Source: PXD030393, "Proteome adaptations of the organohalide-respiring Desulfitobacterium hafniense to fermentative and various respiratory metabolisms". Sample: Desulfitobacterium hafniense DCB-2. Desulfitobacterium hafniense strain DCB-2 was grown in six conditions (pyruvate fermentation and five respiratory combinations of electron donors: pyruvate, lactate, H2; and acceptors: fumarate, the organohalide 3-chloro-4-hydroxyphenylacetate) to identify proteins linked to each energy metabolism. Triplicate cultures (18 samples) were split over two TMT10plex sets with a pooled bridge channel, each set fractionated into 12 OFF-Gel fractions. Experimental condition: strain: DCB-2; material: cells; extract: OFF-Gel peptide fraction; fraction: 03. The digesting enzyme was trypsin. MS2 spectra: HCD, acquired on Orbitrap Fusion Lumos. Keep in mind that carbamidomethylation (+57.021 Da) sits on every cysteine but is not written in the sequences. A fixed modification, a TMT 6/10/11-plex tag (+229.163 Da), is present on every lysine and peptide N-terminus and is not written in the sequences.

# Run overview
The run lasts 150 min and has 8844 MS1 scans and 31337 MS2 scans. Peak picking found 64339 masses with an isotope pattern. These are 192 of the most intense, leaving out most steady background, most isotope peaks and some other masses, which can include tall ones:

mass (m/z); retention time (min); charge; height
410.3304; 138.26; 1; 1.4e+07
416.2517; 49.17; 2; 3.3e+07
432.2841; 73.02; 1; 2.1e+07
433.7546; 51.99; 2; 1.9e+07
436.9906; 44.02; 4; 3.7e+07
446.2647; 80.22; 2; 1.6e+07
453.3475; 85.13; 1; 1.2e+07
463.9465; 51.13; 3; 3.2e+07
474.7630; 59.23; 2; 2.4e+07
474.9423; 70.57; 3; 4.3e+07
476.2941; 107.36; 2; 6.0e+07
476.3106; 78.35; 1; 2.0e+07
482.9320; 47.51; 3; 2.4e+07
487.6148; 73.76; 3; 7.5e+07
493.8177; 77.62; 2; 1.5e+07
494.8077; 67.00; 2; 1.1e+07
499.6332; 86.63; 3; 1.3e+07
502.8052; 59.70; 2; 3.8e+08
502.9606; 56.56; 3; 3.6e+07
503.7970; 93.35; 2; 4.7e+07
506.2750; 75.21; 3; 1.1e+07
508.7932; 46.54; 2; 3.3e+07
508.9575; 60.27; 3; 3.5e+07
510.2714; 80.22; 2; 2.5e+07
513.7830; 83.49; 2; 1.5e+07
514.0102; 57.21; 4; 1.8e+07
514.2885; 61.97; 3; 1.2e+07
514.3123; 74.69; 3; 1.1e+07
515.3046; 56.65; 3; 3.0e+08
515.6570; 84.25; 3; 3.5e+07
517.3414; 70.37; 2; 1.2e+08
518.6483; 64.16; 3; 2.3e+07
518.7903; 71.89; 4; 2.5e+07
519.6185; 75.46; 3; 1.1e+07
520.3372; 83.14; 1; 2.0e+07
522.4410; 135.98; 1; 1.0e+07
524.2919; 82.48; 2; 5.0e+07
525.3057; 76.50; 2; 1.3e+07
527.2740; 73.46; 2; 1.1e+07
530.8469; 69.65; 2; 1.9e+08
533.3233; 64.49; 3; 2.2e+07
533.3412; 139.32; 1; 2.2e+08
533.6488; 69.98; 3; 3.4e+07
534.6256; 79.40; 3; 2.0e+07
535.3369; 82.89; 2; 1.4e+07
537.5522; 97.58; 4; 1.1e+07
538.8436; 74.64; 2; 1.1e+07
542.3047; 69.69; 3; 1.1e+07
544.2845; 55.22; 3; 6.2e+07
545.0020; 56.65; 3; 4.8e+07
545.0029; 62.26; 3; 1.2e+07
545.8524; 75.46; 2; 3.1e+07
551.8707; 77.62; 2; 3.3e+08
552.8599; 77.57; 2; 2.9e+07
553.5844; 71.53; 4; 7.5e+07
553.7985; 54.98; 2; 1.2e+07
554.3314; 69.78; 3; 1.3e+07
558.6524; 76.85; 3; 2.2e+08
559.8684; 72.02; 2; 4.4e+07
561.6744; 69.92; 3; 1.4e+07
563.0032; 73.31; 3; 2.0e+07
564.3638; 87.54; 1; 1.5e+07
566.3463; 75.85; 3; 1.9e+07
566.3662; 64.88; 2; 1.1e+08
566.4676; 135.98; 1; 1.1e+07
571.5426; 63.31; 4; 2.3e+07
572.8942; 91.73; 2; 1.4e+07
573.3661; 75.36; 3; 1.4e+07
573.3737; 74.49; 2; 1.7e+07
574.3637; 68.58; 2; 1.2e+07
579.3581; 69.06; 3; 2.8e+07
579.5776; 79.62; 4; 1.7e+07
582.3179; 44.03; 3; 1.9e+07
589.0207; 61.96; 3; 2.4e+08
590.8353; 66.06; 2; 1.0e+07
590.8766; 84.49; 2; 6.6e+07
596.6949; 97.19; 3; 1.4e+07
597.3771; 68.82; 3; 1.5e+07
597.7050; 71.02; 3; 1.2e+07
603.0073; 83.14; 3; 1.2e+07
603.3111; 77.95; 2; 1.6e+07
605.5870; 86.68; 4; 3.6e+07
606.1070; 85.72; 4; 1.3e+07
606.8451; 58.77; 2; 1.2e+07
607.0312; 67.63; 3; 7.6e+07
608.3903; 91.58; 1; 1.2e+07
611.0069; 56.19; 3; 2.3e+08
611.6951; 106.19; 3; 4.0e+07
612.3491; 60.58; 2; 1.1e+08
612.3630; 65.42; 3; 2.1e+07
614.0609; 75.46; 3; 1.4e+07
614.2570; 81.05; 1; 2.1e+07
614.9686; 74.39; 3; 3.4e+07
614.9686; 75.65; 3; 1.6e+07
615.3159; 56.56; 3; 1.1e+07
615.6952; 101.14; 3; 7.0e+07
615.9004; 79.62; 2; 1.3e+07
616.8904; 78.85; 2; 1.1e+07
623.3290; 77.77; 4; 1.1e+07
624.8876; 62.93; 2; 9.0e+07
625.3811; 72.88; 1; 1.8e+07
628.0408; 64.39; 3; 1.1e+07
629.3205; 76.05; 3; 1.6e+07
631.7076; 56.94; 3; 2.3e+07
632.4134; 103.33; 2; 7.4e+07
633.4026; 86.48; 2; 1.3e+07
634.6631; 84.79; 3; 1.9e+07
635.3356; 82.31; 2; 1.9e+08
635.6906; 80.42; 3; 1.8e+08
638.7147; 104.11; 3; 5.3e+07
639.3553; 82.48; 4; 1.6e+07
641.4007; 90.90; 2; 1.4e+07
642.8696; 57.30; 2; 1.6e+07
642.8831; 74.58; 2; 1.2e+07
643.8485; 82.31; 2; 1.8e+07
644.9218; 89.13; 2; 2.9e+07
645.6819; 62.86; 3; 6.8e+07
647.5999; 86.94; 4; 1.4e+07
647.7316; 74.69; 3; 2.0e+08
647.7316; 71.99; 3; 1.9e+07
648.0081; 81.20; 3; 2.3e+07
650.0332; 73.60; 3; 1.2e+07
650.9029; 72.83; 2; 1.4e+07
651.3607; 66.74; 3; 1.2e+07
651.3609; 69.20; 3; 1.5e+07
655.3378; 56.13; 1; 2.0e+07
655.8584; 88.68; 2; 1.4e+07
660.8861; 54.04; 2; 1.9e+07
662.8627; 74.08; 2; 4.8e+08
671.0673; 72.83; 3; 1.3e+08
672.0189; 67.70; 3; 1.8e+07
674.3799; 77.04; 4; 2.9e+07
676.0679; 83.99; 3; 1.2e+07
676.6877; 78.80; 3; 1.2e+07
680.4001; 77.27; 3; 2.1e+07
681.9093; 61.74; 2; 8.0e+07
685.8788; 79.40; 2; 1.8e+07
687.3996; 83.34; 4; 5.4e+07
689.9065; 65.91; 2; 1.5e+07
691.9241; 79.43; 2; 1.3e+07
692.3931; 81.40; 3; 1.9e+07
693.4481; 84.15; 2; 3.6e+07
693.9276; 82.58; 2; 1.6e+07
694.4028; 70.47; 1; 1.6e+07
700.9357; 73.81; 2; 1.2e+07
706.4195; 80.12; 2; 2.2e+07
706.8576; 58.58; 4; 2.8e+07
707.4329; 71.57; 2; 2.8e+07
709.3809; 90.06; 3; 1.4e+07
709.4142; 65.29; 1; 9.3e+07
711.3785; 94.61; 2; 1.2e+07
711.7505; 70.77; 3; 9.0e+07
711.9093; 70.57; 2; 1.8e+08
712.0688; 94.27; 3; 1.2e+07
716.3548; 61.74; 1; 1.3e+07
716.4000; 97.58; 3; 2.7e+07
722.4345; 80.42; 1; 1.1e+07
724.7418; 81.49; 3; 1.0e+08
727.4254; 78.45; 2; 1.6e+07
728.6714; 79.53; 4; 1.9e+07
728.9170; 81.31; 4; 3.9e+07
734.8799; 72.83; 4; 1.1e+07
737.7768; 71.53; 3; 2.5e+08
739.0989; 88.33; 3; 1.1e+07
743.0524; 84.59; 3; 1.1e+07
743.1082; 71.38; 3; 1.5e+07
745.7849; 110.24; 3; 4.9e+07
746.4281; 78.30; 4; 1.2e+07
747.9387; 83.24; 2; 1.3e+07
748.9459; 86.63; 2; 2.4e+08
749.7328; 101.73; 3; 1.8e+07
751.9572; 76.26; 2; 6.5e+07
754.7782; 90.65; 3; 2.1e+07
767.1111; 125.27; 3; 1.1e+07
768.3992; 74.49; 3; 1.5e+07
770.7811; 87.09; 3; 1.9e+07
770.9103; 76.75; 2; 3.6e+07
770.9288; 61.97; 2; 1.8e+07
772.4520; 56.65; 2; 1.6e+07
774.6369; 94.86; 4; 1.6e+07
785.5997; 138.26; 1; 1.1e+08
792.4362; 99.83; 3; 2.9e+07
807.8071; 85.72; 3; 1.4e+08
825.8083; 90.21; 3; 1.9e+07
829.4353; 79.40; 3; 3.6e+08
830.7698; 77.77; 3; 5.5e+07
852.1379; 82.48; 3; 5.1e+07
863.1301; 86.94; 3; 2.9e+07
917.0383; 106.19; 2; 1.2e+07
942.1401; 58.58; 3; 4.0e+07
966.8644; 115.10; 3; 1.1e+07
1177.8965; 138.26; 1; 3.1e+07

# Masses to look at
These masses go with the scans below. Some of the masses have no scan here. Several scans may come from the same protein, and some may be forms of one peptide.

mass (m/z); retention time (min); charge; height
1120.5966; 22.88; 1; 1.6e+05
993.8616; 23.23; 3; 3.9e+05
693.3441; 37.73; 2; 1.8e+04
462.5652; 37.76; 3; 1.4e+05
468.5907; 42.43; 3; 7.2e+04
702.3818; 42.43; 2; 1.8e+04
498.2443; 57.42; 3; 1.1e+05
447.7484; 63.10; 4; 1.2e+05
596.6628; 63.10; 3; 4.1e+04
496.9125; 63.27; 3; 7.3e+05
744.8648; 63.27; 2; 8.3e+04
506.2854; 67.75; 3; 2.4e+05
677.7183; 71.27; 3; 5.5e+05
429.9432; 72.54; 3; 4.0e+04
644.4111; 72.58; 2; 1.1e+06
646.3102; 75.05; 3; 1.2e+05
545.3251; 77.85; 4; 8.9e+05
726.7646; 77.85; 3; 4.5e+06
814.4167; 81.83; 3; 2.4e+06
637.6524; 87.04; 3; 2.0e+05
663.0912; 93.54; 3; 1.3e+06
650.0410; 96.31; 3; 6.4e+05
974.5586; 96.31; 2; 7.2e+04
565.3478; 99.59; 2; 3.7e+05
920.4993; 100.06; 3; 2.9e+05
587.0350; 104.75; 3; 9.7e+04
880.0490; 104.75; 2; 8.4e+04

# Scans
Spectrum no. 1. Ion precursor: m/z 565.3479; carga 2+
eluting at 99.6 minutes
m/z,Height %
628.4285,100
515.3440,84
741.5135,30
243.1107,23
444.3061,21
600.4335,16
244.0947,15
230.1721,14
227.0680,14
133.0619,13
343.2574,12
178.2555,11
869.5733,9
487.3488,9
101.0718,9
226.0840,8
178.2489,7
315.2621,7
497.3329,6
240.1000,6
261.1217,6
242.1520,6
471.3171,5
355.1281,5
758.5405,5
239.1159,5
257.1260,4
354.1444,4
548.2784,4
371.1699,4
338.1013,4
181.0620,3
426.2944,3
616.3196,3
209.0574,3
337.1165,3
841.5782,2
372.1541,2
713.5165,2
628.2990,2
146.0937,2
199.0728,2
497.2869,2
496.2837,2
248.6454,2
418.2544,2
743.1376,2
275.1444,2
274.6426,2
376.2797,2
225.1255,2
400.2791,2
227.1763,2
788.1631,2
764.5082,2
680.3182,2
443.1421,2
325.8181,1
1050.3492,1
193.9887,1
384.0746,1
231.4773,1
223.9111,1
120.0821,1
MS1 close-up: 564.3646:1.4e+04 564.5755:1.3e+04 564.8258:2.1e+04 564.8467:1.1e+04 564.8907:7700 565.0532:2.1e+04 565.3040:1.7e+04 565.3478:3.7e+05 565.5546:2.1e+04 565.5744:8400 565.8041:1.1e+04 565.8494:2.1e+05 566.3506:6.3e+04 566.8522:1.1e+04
Fragment ions:
| m/z | ion |
|---|---|
| 133.0619 | y1 |
| 261.1217 | y2 |
| 343.2574 | b1 |
| 444.3061 | b2 |
| 515.3440 | b3 |
| 628.4285 | b4 |
| 741.5135 | b5 |
| 869.5733 | b6 |
| 243.1107 | y2-H2O |
| 244.0947 | y2-NH3 |
| 371.1699 | y3-H2O |
| 372.1541 | y3-NH3 |
| 426.2944 | b2-H2O |
| 497.3329 | b3-H2O |
| 315.2621 | a1 |
| 487.3488 | a3 |
| 600.4335 | a4 |
| 713.5165 | a5 |
| 841.5782 | a6 |
| 227.1763 | internal-IL |
| 242.1520 | internal-LQ |
| 257.1260 | internal-QQ |
| 101.0718 | imm(Q) |
| 230.1721 | whole tag |
Candidate: LTAILQQN [99%]
Source protein: 4Fe-4S ferredoxin iron-sulfur binding domain protein (Dhaf_0675, B8FVV4)

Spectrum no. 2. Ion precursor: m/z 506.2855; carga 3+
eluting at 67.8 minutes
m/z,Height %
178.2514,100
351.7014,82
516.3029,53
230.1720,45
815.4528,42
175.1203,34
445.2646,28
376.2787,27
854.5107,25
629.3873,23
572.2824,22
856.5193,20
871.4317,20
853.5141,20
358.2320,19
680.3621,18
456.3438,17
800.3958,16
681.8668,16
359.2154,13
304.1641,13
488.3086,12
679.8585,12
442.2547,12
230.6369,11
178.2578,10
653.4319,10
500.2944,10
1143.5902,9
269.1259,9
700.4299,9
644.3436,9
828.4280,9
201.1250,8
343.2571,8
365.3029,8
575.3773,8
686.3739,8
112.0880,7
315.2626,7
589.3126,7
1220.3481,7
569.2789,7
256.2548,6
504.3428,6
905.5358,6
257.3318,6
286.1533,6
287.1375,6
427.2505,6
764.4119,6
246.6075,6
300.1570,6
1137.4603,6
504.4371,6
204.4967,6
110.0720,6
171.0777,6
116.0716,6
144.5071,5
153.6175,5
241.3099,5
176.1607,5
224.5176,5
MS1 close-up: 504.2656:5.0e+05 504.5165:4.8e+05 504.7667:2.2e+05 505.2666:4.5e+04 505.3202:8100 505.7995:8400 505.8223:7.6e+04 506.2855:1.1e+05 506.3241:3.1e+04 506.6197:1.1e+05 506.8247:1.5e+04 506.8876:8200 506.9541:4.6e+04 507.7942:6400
Fragment ions:
| m/z | ion |
|---|---|
| 175.1203 | y1 |
| 304.1641 | y2 |
| 230.6369 | y3++ |
| 589.3126 | y4 |
| 351.7014 | y5++ |
| 358.2320 | b1 |
| 445.2646 | b2 |
| 516.3029 | b3 |
| 629.3873 | b4 |
| 700.4299 | b5 |
| 815.4528 | b6 |
| 286.1533 | y2-H2O |
| 287.1375 | y2-NH3 |
| 442.2547 | y3-H2O |
| 572.2824 | y4-NH3 |
| 800.3958 | y6-NH3 |
| 871.4317 | y7-NH3 |
| 427.2505 | b2-H2O |
| 488.3086 | a3 |
| 300.1570 | internal-LAD |
| 112.0880 | imm(R-NH3) |
| 230.1720 | whole tag |
Candidate: QSALADIERER [99%]
Source protein: ATP synthase subunit b (atpF, Q24MN7)

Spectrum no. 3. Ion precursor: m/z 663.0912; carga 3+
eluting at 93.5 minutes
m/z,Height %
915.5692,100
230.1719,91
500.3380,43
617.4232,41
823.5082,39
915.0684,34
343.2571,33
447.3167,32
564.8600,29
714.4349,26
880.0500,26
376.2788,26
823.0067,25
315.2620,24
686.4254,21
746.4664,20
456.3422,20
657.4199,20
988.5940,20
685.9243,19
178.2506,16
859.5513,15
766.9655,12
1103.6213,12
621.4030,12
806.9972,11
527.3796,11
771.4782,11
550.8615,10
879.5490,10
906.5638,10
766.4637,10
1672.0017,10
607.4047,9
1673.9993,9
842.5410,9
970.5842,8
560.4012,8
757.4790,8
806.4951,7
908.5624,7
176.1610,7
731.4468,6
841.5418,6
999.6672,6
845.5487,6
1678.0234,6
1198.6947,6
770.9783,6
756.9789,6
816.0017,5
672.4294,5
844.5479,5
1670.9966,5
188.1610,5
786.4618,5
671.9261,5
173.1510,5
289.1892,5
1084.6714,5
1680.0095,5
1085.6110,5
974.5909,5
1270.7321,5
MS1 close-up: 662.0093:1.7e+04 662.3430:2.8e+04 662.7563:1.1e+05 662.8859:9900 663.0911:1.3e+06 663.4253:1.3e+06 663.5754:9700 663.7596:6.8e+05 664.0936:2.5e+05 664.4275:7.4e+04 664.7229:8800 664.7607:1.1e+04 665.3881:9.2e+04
Fragment ions:
| m/z | ion |
|---|---|
| 376.2788 | y1 |
| 447.3167 | y2 |
| 560.4012 | y3 |
| 617.4232 | y4 |
| 746.4664 | y5 |
| 859.5513 | y6 |
| 988.5940 | y7 |
| 1103.6213 | y8 |
| 766.4637 | y10++ |
| 823.0067 | y11++ |
| 343.2571 | b1 |
| 456.3422 | b2 |
| 527.3796 | b3 |
| 999.6672 | b5 |
| 500.3380 | b5++ |
| 564.8600 | b6++ |
| 621.4030 | b7++ |
| 685.9243 | b8++ |
| 714.4349 | b9++ |
| 770.9783 | b10++ |
| 806.4951 | b11++ |
| 841.5418 | y6-H2O |
| 970.5842 | y7-H2O |
| 1085.6110 | y8-H2O |
| 315.2620 | a1 |
| 657.4199 | parent-NH3+++ |
| 230.1719 | whole tag |
| 686.4254 | b8++ isotope |
| 766.9655 | y10++ isotope |
| 771.4782 | b10++ isotope |
| 806.9972 | b11++ isotope |
| 823.5082 | y11++ isotope |
Candidate: ILAKDELEGIAK [99%]
Source protein: CheW protein (Dhaf_4120, B8FTN7)

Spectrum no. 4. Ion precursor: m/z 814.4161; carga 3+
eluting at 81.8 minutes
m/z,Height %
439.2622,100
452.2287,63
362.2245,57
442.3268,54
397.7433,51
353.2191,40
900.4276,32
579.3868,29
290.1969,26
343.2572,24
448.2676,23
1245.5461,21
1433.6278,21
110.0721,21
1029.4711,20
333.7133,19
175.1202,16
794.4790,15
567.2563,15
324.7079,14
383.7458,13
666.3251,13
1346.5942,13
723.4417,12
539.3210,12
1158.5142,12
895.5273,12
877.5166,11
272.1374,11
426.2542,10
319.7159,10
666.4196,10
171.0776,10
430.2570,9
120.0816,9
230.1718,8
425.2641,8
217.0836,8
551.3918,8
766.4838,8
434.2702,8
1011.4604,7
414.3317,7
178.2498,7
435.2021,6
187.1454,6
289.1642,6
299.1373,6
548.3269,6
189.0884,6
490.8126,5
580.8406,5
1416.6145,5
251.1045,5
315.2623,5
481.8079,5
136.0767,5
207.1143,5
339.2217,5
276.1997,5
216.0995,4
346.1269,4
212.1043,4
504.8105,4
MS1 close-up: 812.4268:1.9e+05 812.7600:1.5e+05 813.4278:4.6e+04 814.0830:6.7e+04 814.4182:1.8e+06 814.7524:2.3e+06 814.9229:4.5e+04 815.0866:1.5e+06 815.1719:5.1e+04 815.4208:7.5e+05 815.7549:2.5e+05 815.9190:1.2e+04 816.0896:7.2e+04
Fragment ions:
| m/z | ion |
|---|---|
| 175.1202 | y1 |
| 289.1642 | y2 |
| 452.2287 | y3 |
| 567.2563 | y4 |
| 666.3251 | y5 |
| 900.4276 | y7 |
| 1029.4711 | y8 |
| 1158.5142 | y9 |
| 1245.5461 | y10 |
| 1346.5942 | y11 |
| 1433.6278 | y12 |
| 343.2572 | b1 |
| 442.3268 | b2 |
| 579.3868 | b3 |
| 290.1969 | b3++ |
| 666.4196 | b4 |
| 333.7133 | b4++ |
| 723.4417 | b5 |
| 362.2245 | b5++ |
| 794.4790 | b6 |
| 397.7433 | b6++ |
| 895.5273 | b7 |
| 448.2676 | b7++ |
| 504.8105 | b8++ |
| 548.3269 | b9++ |
| 272.1374 | y2-NH3 |
| 435.2021 | y3-NH3 |
| 1011.4604 | y8-H2O |
| 1416.6145 | y12-NH3 |
| 324.7079 | b4-H2O++ |
| 353.2191 | b5-H2O++ |
| 877.5166 | b7-H2O |
| 439.2622 | b7-H2O++ |
| 539.3210 | b9-H2O++ |
| 315.2623 | a1 |
| 414.3317 | a2 |
| 551.3918 | a3 |
| 766.4838 | a6 |
| 171.0776 | internal-ST-H2O |
| 189.0884 | internal-ST |
| 216.0995 | internal-SGA |
| 217.0836 | internal-SE |
| 346.1269 | internal-SEE |
| 110.0721 | imm(H) |
| 120.0816 | imm(F) |
| 136.0767 | imm(Y) |
| 230.1718 | whole tag |
Candidate: LVHSGATISTSEESFVDYNR [99%]
Source protein: Aspartyl/glutamyl-tRNA(Asn/Gln) amidotransferase subunit B (gatB, B8FP47)

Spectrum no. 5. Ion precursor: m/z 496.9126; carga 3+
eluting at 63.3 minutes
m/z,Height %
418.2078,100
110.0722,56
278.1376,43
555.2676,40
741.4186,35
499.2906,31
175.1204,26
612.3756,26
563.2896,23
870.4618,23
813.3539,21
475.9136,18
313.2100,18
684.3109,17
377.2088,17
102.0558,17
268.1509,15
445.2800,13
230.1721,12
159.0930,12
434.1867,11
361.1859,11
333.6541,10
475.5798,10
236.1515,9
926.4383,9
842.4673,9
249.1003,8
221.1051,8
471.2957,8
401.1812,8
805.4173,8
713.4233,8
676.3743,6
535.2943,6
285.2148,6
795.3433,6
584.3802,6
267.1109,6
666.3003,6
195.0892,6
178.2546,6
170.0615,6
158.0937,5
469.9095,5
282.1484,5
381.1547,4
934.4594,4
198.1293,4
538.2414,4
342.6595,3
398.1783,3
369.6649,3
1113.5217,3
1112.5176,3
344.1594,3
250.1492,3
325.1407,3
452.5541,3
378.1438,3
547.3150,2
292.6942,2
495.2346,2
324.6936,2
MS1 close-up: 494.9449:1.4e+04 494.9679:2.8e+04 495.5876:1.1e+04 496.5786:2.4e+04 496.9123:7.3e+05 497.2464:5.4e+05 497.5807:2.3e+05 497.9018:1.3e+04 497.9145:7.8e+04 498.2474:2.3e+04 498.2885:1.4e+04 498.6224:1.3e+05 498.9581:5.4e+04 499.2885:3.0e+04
Fragment ions:
| m/z | ion |
|---|---|
| 175.1204 | y1 |
| 361.1859 | y3 |
| 418.2078 | y4 |
| 555.2676 | y5 |
| 278.1376 | y5++ |
| 684.3109 | y6 |
| 342.6595 | y6++ |
| 813.3539 | y7 |
| 926.4383 | y8 |
| 1112.5176 | y9 |
| 377.2088 | b1 |
| 563.2896 | b2 |
| 676.3743 | b3 |
| 805.4173 | b4 |
| 934.4594 | b5 |
| 158.0937 | y1-NH3 |
| 344.1594 | y3-NH3 |
| 401.1812 | y4-NH3 |
| 538.2414 | y5-NH3 |
| 666.3003 | y6-H2O |
| 333.6541 | y6-H2O++ |
| 795.3433 | y7-H2O |
| 398.1783 | y7-H2O++ |
| 499.2906 | b2-CH4SO |
| 612.3756 | b3-CH4SO |
| 741.4186 | b4-CH4SO |
| 870.4618 | b5-CH4SO |
| 535.2943 | a2 |
| 475.5798 | parent-CH4SO+++ |
| 195.0892 | internal-HG |
| 249.1003 | internal-EH-H2O |
| 267.1109 | internal-EH |
| 381.1547 | internal-EHGG |
| 102.0558 | imm(E) |
| 110.0722 | imm(H) |
| 159.0930 | imm(W) |
| 230.1721 | whole tag |
| 1113.5217 | y9 isotope |
Candidate: M(+15.99)WLEEHGGER [99%]
Source protein: 4Fe-4S ferredoxin-type domain-containing protein (Dhaf_4528, B8FWN1)

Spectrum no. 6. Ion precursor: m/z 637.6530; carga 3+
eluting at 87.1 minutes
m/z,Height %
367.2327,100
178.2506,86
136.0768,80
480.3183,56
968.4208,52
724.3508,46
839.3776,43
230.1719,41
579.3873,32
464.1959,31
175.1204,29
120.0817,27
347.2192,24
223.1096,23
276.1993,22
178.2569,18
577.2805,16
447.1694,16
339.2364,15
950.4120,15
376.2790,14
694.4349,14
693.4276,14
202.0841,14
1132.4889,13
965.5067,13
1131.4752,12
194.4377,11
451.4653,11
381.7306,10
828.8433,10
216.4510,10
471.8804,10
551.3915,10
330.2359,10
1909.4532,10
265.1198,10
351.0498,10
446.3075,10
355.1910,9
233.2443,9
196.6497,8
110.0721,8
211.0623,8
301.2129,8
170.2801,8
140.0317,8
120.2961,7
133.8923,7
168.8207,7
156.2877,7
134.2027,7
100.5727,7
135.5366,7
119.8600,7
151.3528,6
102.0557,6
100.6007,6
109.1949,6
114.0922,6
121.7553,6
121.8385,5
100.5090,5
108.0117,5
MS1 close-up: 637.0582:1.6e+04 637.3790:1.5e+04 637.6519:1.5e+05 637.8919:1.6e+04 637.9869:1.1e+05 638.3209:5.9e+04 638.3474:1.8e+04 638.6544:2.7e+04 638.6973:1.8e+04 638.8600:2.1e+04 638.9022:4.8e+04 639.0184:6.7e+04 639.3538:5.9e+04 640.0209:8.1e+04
Fragment ions:
| m/z | ion |
|---|---|
| 175.1204 | y1 |
| 464.1959 | y3 |
| 577.2805 | y4 |
| 724.3508 | y5 |
| 839.3776 | y6 |
| 968.4208 | y7 |
| 367.2327 | b1 |
| 480.3183 | b2 |
| 579.3873 | b3 |
| 693.4276 | b4 |
| 347.2192 | b4++ |
| 447.1694 | y3-NH3 |
| 950.4120 | y7-H2O |
| 381.7306 | b5-H2O++ |
| 339.2364 | a1 |
| 551.3915 | a3 |
| 202.0841 | internal-NS |
| 102.0557 | imm(E) |
| 110.0721 | imm(H) |
| 120.0817 | imm(F) |
| 136.0768 | imm(Y) |
| 230.1719 | whole tag |
Candidate: HLVNSYEDFLCER [99%]
Source protein: Radical SAM domain protein (Dhaf_4341, B8FUS6)

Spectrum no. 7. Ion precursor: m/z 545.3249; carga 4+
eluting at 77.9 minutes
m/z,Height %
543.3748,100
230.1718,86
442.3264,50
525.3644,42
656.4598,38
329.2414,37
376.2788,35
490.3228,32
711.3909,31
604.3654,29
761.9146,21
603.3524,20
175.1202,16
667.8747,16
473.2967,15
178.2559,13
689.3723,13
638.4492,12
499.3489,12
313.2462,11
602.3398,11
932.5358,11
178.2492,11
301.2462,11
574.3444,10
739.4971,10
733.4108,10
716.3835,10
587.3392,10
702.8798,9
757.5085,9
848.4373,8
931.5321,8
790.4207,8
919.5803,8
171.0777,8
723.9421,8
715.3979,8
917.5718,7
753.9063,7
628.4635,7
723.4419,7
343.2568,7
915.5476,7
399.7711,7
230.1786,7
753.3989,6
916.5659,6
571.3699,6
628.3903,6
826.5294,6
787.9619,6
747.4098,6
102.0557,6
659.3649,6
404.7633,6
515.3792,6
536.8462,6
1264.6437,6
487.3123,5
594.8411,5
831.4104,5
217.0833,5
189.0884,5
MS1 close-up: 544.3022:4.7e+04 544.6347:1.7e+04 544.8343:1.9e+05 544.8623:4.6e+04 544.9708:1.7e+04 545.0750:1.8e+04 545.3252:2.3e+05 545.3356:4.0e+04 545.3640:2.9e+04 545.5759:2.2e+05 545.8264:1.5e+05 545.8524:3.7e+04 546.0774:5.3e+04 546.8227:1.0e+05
Fragment ions:
| m/z | ion |
|---|---|
| 376.2788 | y1 |
| 490.3228 | y2 |
| 604.3654 | y3 |
| 733.4108 | y4 |
| 848.4373 | y5 |
| 603.3524 | y6++ |
| 667.8747 | y7++ |
| 711.3909 | y8++ |
| 761.9146 | y9++ |
| 329.2414 | b1 |
| 442.3264 | b2 |
| 543.3748 | b3 |
| 656.4598 | b4 |
| 757.5085 | b5 |
| 723.4419 | b9++ |
| 787.9619 | b10++ |
| 473.2967 | y2-NH3 |
| 587.3392 | y3-NH3 |
| 715.3979 | y4-H2O |
| 716.3835 | y4-NH3 |
| 831.4104 | y5-NH3 |
| 594.8411 | y6-NH3++ |
| 659.3649 | y7-NH3++ |
| 702.8798 | y8-NH3++ |
| 753.3989 | y9-NH3++ |
| 525.3644 | b3-H2O |
| 638.4492 | b4-H2O |
| 739.4971 | b5-H2O |
| 826.5294 | b6-H2O |
| 301.2462 | a1 |
| 515.3792 | a3 |
| 628.4635 | a4 |
| 171.0777 | internal-TS-H2O |
| 189.0884 | internal-TS |
| 217.0833 | internal-SE |
| 487.3123 | internal-EK |
| 574.3444 | internal-SEK |
| 602.3398 | internal-EKD |
| 689.3723 | internal-SEKD |
| 102.0557 | imm(E) |
| 230.1718 | whole tag |
| 723.9421 | b9++ isotope |
| 753.9063 | y9-NH3++ isotope |
Candidate: VITLTSEKDENNK [99%]
Source protein: 4Fe-4S ferredoxin iron-sulfur binding domain protein (Dhaf_3746, B8FRK2)

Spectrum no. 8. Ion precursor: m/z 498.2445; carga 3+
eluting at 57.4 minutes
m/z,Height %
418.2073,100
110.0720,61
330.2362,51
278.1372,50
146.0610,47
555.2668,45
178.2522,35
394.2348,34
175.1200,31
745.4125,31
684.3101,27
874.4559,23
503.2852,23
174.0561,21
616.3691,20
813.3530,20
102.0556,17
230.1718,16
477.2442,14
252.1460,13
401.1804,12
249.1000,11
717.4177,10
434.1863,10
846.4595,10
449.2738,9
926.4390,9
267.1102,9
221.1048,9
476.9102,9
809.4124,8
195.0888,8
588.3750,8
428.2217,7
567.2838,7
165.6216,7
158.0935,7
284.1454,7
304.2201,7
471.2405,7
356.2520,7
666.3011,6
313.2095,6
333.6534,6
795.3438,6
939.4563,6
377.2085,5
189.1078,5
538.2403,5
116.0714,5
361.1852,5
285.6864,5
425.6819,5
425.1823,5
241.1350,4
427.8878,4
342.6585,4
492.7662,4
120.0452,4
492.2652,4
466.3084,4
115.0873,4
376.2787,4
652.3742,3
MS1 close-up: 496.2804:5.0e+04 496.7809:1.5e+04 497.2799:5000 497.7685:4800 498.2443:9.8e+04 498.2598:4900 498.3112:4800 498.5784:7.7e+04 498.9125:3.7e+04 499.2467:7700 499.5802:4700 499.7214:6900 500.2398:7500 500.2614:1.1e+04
Compared with scan 5, this peptide measures about 4.00 Da heavier. Recurring here: that scan's y3, y4, y5, y5++, y6, y6++, y7 and y8. Shifted by that mass: scan 5's b2 to 567.2838, b4 to 809.4124.
Fragment ions:
| m/z | ion |
|---|---|
| 175.1200 | y1 |
| 361.1852 | y3 |
| 418.2073 | y4 |
| 555.2668 | y5 |
| 278.1372 | y5++ |
| 684.3101 | y6 |
| 342.6585 | y6++ |
| 813.3530 | y7 |
| 926.4390 | y8 |
| 377.2085 | b1 |
| 567.2838 | b2 |
| 809.4124 | b4 |
| 158.0935 | y1-NH3 |
| 401.1804 | y4-NH3 |
| 538.2403 | y5-NH3 |
| 666.3011 | y6-H2O |
| 333.6534 | y6-H2O++ |
| 795.3438 | y7-H2O |
| 503.2852 | b2-CH4SO |
| 616.3691 | b3-CH4SO |
| 745.4125 | b4-CH4SO |
| 874.4559 | b5-CH4SO |
| 652.3742 | a3 |
| 476.9102 | parent-CH4SO+++ |
| 195.0888 | internal-HG |
| 249.1000 | internal-EH-H2O |
| 267.1102 | internal-EH |
| 102.0556 | imm(E) |
| 110.0720 | imm(H) |
| 230.1718 | whole tag |
| 477.2442 | parent-CH4SO+++ isotope |
Candidate: M(+15.99)W(+3.99)LEEHGGER [90%]
Source protein: 4Fe-4S ferredoxin-type domain-containing protein (Dhaf_4528, B8FWN1)

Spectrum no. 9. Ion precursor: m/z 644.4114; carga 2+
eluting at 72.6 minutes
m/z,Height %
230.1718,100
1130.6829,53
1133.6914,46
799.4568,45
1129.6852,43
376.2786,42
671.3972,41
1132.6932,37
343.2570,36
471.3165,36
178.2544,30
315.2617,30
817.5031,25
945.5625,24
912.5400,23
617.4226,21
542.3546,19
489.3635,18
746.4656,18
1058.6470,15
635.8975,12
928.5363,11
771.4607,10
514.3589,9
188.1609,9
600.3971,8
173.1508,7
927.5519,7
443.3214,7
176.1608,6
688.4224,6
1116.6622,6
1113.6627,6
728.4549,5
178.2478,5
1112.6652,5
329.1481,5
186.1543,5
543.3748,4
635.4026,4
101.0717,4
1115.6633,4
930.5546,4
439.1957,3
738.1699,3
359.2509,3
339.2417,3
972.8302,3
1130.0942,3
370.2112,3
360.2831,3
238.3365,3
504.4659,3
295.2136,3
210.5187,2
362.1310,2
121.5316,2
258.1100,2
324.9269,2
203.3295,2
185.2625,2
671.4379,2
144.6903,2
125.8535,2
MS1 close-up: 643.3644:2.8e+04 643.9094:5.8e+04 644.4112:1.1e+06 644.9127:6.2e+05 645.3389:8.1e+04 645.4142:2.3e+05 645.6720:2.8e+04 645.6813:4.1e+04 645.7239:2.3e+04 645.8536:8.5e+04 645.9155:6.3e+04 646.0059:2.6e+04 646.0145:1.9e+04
Fragment ions:
| m/z | ion |
|---|---|
| 376.2786 | y1 |
| 489.3635 | y2 |
| 617.4226 | y3 |
| 746.4656 | y4 |
| 817.5031 | y5 |
| 945.5625 | y6 |
| 343.2570 | b1 |
| 471.3165 | b2 |
| 542.3546 | b3 |
| 671.3972 | b4 |
| 799.4568 | b5 |
| 912.5400 | b6 |
| 359.2509 | y1-NH3 |
| 600.3971 | y3-NH3 |
| 728.4549 | y4-H2O |
| 927.5519 | y6-H2O |
| 928.5363 | y6-NH3 |
| 315.2617 | a1 |
| 443.3214 | a2 |
| 514.3589 | a3 |
| 771.4607 | a5 |
| 635.4026 | parent-H2O++ |
| 635.8975 | parent-NH3++ |
| 258.1100 | internal-EQ |
| 329.1481 | internal-QAE |
| 101.0717 | imm(Q) |
| 230.1718 | whole tag |
Candidate: LQAEQIK [99%]
Source protein: ATP synthase subunit b (atpF, Q24MN7)

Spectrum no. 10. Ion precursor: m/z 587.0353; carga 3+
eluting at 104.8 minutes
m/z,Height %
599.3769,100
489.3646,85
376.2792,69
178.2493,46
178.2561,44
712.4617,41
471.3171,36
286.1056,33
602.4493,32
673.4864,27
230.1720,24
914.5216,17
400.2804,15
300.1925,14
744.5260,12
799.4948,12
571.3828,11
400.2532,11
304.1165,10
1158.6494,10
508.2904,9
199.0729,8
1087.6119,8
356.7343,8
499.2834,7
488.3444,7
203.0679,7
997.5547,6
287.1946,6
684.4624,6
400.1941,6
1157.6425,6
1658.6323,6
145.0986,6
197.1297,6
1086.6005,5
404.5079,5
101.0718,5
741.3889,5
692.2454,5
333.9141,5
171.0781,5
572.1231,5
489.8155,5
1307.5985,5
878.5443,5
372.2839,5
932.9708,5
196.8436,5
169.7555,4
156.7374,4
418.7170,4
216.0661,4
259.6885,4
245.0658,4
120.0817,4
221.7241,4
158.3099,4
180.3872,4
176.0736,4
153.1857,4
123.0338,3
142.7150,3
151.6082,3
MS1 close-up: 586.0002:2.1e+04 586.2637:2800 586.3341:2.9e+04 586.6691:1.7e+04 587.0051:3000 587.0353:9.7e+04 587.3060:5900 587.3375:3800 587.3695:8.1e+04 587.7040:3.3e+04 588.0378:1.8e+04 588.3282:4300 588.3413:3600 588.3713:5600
Fragment ions:
| m/z | ion |
|---|---|
| 376.2792 | y1 |
| 489.3646 | y2 |
| 602.4493 | y3 |
| 673.4864 | y4 |
| 744.5260 | y5 |
| 287.1946 | b1 |
| 400.2804 | b2 |
| 471.3171 | b3 |
| 599.3769 | b4 |
| 712.4617 | b5 |
| 799.4948 | b6 |
| 914.5216 | b7 |
| 1086.6005 | b9 |
| 1157.6425 | b10 |
| 997.5547 | b8-H2O |
| 372.2839 | a2 |
| 571.3828 | a4 |
| 684.4624 | a5 |
| 203.0679 | internal-SD |
| 286.1056 | internal-SDT-H2O |
| 304.1165 | internal-SDT |
| 101.0718 | imm(Q) |
| 230.1720 | whole tag |
Candidate: GLAQISDTAALLK [99%]
Source protein: Aspartyl/glutamyl-tRNA(Asn/Gln) amidotransferase subunit B (gatB, B8FP47)

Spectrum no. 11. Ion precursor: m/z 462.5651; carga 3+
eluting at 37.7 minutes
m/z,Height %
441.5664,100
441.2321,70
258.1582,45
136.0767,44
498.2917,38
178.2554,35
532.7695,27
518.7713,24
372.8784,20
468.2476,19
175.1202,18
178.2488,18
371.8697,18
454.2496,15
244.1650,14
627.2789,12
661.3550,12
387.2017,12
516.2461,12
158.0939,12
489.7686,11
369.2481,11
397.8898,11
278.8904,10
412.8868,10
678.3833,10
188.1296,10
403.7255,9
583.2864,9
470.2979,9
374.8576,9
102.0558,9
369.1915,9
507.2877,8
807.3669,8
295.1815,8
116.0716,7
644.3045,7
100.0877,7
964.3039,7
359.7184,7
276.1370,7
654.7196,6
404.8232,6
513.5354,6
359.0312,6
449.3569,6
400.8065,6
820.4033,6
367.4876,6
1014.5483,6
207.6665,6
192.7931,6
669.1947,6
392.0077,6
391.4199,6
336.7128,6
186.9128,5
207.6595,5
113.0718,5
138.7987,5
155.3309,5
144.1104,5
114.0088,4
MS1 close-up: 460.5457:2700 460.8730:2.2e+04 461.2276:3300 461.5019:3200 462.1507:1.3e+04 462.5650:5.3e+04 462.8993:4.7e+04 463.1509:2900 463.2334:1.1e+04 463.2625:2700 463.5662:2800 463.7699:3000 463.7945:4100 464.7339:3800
Fragment ions:
| m/z | ion |
|---|---|
| 175.1202 | y1 |
| 678.3833 | b3 |
| 403.7255 | b4++ |
| 468.2476 | b5++ |
| 532.7695 | b6++ |
| 158.0939 | y1-NH3 |
| 258.1582 | y2-CH4SO |
| 387.2017 | y3-CH4SO |
| 516.2461 | y4-CH4SO |
| 644.3045 | y5-CH4SO |
| 807.3669 | y6-CH4SO |
| 498.2917 | b2-NH3 |
| 661.3550 | b3-NH3 |
| 441.2321 | parent-CH4SO+++ |
| 102.0558 | imm(E) |
| 136.0767 | imm(Y) |
| 441.5664 | parent-CH4SO+++ isotope |
Candidate: REYQEEM(+15.99)R [99%]
Source protein: ATP synthase subunit b (atpF, Q24MN7)

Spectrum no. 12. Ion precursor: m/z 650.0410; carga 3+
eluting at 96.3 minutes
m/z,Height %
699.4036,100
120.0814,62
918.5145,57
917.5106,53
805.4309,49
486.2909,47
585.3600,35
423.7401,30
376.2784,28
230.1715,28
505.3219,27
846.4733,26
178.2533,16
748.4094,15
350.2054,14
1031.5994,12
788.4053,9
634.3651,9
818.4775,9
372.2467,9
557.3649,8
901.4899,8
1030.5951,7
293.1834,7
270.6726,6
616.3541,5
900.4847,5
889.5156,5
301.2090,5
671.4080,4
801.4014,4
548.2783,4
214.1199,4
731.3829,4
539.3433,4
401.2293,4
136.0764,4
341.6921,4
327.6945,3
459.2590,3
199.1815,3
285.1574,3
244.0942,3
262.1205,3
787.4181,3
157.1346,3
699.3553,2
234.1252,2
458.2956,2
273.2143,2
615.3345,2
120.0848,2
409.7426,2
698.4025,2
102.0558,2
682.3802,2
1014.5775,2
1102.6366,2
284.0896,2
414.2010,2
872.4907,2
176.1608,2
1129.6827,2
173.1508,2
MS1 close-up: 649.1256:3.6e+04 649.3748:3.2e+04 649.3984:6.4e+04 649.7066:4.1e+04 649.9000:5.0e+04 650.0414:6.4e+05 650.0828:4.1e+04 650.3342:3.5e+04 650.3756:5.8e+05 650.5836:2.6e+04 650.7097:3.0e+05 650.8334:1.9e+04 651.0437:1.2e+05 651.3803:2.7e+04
Fragment ions:
| m/z | ion |
|---|---|
| 376.2784 | y1 |
| 505.3219 | y2 |
| 634.3651 | y3 |
| 748.4094 | y4 |
| 805.4309 | y5 |
| 918.5145 | y6 |
| 1031.5994 | y7 |
| 1102.6366 | y8 |
| 682.3802 | y10++ |
| 301.2090 | b1 |
| 372.2467 | b2 |
| 486.2909 | b3 |
| 585.3600 | b4 |
| 699.4036 | b5 |
| 846.4733 | b6 |
| 917.5106 | b7 |
| 1030.5951 | b8 |
| 616.3541 | y3-H2O |
| 731.3829 | y4-NH3 |
| 787.4181 | y5-H2O |
| 788.4053 | y5-NH3 |
| 901.4899 | y6-NH3 |
| 1014.5775 | y7-NH3 |
| 900.4847 | b7-NH3 |
| 273.2143 | a1 |
| 458.2956 | a3 |
| 557.3649 | a4 |
| 671.4080 | a5 |
| 818.4775 | a6 |
| 889.5156 | a7 |
| 214.1199 | internal-NV |
| 234.1252 | internal-NF-CO |
| 244.0942 | internal-NE |
| 262.1205 | internal-NF |
| 285.1574 | internal-ANV |
| 414.2010 | internal-LGNE |
| 102.0558 | imm(E) |
| 120.0814 | imm(F) |
| 230.1715 | whole tag |
Candidate: AANVNFAILGNEEK [99%]
Source protein: 4Fe-4S ferredoxin-type domain-containing protein (Dhaf_4528, B8FWN1)

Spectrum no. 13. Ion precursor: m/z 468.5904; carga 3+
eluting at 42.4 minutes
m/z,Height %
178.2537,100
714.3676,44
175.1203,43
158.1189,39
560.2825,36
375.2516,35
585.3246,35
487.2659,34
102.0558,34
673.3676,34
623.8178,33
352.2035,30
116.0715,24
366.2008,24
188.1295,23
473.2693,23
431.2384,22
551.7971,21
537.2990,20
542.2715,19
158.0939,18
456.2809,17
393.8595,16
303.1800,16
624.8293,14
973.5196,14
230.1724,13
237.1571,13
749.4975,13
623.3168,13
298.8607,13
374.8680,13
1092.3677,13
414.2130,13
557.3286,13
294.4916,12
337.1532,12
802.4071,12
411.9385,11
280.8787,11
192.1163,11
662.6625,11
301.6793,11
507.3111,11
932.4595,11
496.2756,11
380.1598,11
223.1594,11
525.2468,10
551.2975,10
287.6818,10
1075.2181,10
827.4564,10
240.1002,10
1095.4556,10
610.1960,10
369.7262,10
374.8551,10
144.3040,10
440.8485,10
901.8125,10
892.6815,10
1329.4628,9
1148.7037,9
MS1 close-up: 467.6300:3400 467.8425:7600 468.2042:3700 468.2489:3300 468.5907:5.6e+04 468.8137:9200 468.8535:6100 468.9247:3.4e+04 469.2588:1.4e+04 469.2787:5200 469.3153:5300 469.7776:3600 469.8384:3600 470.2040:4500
Fragment ions:
| m/z | ion |
|---|---|
| 175.1203 | y1 |
| 303.1800 | y2 |
| 431.2384 | y3 |
| 560.2825 | y4 |
| 673.3676 | y5 |
| 802.4071 | y6 |
| 237.1571 | b2++ |
| 301.6793 | b3++ |
| 366.2008 | b4++ |
| 973.5196 | b6 |
| 487.2659 | b6++ |
| 551.2975 | b7++ |
| 158.0939 | y1-NH3 |
| 414.2130 | y3-NH3 |
| 542.2715 | y4-H2O |
| 456.2809 | b2-NH3 |
| 585.3246 | b3-NH3 |
| 714.3676 | b4-NH3 |
| 827.4564 | b5-NH3 |
| 102.0558 | imm(E) |
| 230.1724 | whole tag |
Candidate: SREELEQQR [99%]
Source protein: histidine kinase (Dhaf_3592, B8FQS2)

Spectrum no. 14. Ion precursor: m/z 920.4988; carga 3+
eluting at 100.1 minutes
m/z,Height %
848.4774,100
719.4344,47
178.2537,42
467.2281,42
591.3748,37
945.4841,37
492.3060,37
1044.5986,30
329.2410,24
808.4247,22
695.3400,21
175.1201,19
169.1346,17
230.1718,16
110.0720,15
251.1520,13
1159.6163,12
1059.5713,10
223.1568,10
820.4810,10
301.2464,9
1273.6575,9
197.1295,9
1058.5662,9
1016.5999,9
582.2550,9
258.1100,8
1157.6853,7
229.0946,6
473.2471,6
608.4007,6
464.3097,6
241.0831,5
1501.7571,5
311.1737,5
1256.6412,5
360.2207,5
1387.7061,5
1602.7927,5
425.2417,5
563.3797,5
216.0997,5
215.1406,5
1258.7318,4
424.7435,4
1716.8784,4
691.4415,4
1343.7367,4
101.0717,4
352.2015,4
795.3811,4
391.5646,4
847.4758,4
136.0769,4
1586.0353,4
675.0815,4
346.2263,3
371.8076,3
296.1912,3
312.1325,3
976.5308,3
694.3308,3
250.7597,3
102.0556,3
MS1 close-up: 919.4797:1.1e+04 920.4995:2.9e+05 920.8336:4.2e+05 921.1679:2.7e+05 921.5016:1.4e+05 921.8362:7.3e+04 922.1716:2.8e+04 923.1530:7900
Fragment ions:
| m/z | ion |
|---|---|
| 175.1201 | y1 |
| 467.2281 | y3 |
| 582.2550 | y4 |
| 695.3400 | y5 |
| 808.4247 | y6 |
| 945.4841 | y7 |
| 473.2471 | y7++ |
| 1058.5662 | y8 |
| 1159.6163 | y9 |
| 1273.6575 | y10 |
| 1387.7061 | y11 |
| 1501.7571 | y12 |
| 1602.7927 | y13 |
| 329.2410 | b1 |
| 492.3060 | b2 |
| 591.3748 | b3 |
| 719.4344 | b4 |
| 848.4774 | b5 |
| 1044.5986 | b7 |
| 1157.6853 | b8 |
| 1258.7318 | b9 |
| 976.5308 | b15++ |
| 1256.6412 | y10-NH3 |
| 301.2464 | a1 |
| 464.3097 | a2 |
| 563.3797 | a3 |
| 691.4415 | a4 |
| 820.4810 | a5 |
| 1016.5999 | a7 |
| 169.1346 | internal-PV-CO |
| 197.1295 | internal-PV |
| 215.1406 | internal-LT |
| 216.0997 | internal-TN |
| 223.1568 | internal-IH-CO |
| 229.0946 | internal-NN |
| 251.1520 | internal-IH |
| 258.1100 | internal-QE |
| 352.2015 | internal-TIH |
| 101.0717 | imm(Q) |
| 102.0556 | imm(E) |
| 110.0720 | imm(H) |
| 136.0769 | imm(Y) |
| 230.1718 | whole tag |
| 1059.5713 | y8 isotope |
Candidate: VYVQEPVLTNNNTIHILDYER [99%]
Source protein: 4Fe-4S ferredoxin iron-sulfur binding domain protein (Dhaf_2122, B8FS20)

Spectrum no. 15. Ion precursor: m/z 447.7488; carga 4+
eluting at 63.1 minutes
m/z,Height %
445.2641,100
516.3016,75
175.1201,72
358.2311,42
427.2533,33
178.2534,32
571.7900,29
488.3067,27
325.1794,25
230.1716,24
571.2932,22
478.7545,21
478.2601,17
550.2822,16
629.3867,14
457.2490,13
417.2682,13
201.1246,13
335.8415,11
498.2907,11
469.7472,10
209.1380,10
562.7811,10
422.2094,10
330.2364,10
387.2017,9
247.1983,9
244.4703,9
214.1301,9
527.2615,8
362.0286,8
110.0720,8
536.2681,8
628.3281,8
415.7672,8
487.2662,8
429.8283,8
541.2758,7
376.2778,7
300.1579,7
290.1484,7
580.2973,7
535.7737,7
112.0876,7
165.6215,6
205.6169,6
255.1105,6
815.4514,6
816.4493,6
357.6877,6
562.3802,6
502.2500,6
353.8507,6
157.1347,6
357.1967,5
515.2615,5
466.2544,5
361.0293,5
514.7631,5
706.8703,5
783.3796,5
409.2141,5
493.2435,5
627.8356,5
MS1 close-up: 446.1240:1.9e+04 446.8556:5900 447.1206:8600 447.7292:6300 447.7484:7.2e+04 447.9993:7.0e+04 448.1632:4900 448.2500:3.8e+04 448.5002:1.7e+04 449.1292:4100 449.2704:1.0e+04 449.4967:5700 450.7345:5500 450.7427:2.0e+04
Compared with scan 2, this peptide measures about 271.13 Da heavier. The peaks in common include that scan's b1, b2, b3, b4, b6 and y1. Moved by the same mass, divided by the ion's charge: that scan's y5++ to 487.2662 (y7++ here).
Fragment ions:
| m/z | ion |
|---|---|
| 175.1201 | y1 |
| 290.1484 | y2 |
| 244.4703 | y5+++ |
| 487.2662 | y7++ |
| 325.1794 | y7+++ |
| 580.2973 | y9++ |
| 387.2017 | y9+++ |
| 358.2311 | b1 |
| 445.2641 | b2 |
| 516.3016 | b3 |
| 629.3867 | b4 |
| 815.4514 | b6 |
| 357.1967 | y5-H2O++ |
| 357.6877 | y5-NH3++ |
| 422.2094 | y6-NH3++ |
| 478.2601 | y7-H2O++ |
| 478.7545 | y7-NH3++ |
| 535.7737 | y8-H2O++ |
| 536.2681 | y8-NH3++ |
| 571.2932 | y9-H2O++ |
| 571.7900 | y9-NH3++ |
| 627.8356 | y10-H2O++ |
| 628.3281 | y10-NH3++ |
| 706.8703 | y12-H2O++ |
| 427.2533 | b2-H2O |
| 498.2907 | b3-H2O |
| 330.2364 | a1 |
| 417.2682 | a2 |
| 488.3067 | a3 |
| 300.1579 | internal-LAD |
| 112.0876 | imm(R-NH3) |
| 230.1716 | whole tag |
| 816.4493 | b6 isotope |
Candidate: QSALADIERERDR [90%]
Source protein: ATP synthase subunit b (atpF, Q24MN7)

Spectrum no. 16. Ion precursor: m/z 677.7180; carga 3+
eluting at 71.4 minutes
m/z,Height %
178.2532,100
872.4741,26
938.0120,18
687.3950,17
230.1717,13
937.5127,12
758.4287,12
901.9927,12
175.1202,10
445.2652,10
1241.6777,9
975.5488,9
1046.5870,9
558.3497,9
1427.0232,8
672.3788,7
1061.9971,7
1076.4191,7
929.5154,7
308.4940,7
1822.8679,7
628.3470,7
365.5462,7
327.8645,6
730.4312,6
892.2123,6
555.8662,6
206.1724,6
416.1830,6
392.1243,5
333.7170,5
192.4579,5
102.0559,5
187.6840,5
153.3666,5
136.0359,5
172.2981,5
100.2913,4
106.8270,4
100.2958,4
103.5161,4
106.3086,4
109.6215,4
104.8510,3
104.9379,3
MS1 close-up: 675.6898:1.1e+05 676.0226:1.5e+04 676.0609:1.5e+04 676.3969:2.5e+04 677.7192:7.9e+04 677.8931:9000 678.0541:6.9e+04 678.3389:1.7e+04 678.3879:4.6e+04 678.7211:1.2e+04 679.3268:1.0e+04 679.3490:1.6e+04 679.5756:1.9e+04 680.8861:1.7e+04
Fragment ions:
| m/z | ion |
|---|---|
| 175.1202 | y1 |
| 975.5488 | y6 |
| 1046.5870 | y7 |
| 445.2652 | b2 |
| 558.3497 | b3 |
| 687.3950 | b4 |
| 758.4287 | b5 |
| 872.4741 | b6 |
| 1241.6777 | b10 |
| 730.4312 | a5 |
| 102.0559 | imm(E) |
| 230.1717 | whole tag |
Candidate: SQIEANIANAEKER [99%]
Source protein: ATP synthase subunit b (atpF, Q24MN7)

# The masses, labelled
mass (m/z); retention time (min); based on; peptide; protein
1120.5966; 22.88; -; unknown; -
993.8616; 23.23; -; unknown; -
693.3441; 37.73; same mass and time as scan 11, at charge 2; REYQEEM(+15.99)R; atpF
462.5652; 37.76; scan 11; REYQEEM(+15.99)R; atpF
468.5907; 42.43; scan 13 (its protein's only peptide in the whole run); SREELEQQR; histidine kinase (B8FQS2) (rests on one peptide)
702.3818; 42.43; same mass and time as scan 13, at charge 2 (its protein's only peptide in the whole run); SREELEQQR; histidine kinase (B8FQS2) (rests on one peptide)
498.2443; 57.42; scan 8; M(+15.99)W(+3.99)LEEHGGER; 4Fe-4S ferredoxin-type domain-containing protein (B8FWN1)
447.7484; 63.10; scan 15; QSALADIERERDR; atpF
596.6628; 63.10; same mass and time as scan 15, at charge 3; QSALADIERERDR; atpF
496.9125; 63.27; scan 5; M(+15.99)WLEEHGGER; 4Fe-4S ferredoxin-type domain-containing protein (B8FWN1)
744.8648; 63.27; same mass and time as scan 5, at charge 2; M(+15.99)WLEEHGGER; 4Fe-4S ferredoxin-type domain-containing protein (B8FWN1)
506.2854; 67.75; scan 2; QSALADIERER; atpF
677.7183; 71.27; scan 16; SQIEANIANAEKER; atpF
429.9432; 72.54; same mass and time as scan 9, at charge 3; LQAEQIK; atpF
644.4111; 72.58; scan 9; LQAEQIK; atpF
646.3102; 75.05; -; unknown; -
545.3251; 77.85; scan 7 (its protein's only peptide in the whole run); VITLTSEKDENNK; 4Fe-4S ferredoxin iron-sulfur binding domain protein (B8FRK2) (rests on one peptide)
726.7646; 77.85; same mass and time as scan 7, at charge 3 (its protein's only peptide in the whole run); VITLTSEKDENNK; 4Fe-4S ferredoxin iron-sulfur binding domain protein (B8FRK2) (rests on one peptide)
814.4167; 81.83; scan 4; LVHSGATISTSEESFVDYNR; gatB
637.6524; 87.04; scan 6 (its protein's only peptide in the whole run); HLVNSYEDFLCER; Radical SAM domain protein (B8FUS6) (rests on one peptide)
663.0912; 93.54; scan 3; ILAKDELEGIAK; CheW protein (B8FTN7)
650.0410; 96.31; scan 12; AANVNFAILGNEEK; 4Fe-4S ferredoxin-type domain-containing protein (B8FWN1)
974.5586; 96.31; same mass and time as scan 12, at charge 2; AANVNFAILGNEEK; 4Fe-4S ferredoxin-type domain-containing protein (B8FWN1)
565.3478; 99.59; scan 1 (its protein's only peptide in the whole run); LTAILQQN; 4Fe-4S ferredoxin iron-sulfur binding domain protein (B8FVV4) (rests on one peptide)
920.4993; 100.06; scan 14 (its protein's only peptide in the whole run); VYVQEPVLTNNNTIHILDYER; 4Fe-4S ferredoxin iron-sulfur binding domain protein (B8FS20) (rests on one peptide)
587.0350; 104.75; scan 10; GLAQISDTAALLK; gatB
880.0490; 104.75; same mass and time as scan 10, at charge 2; GLAQISDTAALLK; gatB

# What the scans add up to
- Scans 2, 9, 11, 15 and 16: 5 peptides of ATP synthase subunit b (atpF, Q24MN7). These scans cover residues 41-69 and 106-118 of its 164 residues.
- Scans 4 and 10: 2 peptides of Aspartyl/glutamyl-tRNA(Asn/Gln) amidotransferase subunit B (gatB, B8FP47). These scans cover residues 134-153 and 417-429 of its 484 residues.
- Scans 5, 8 and 12: 2 peptides of 4Fe-4S ferredoxin-type domain-containing protein (Dhaf_4528, B8FWN1). These scans cover residues 480-493 and 630-639 of its 694 residues.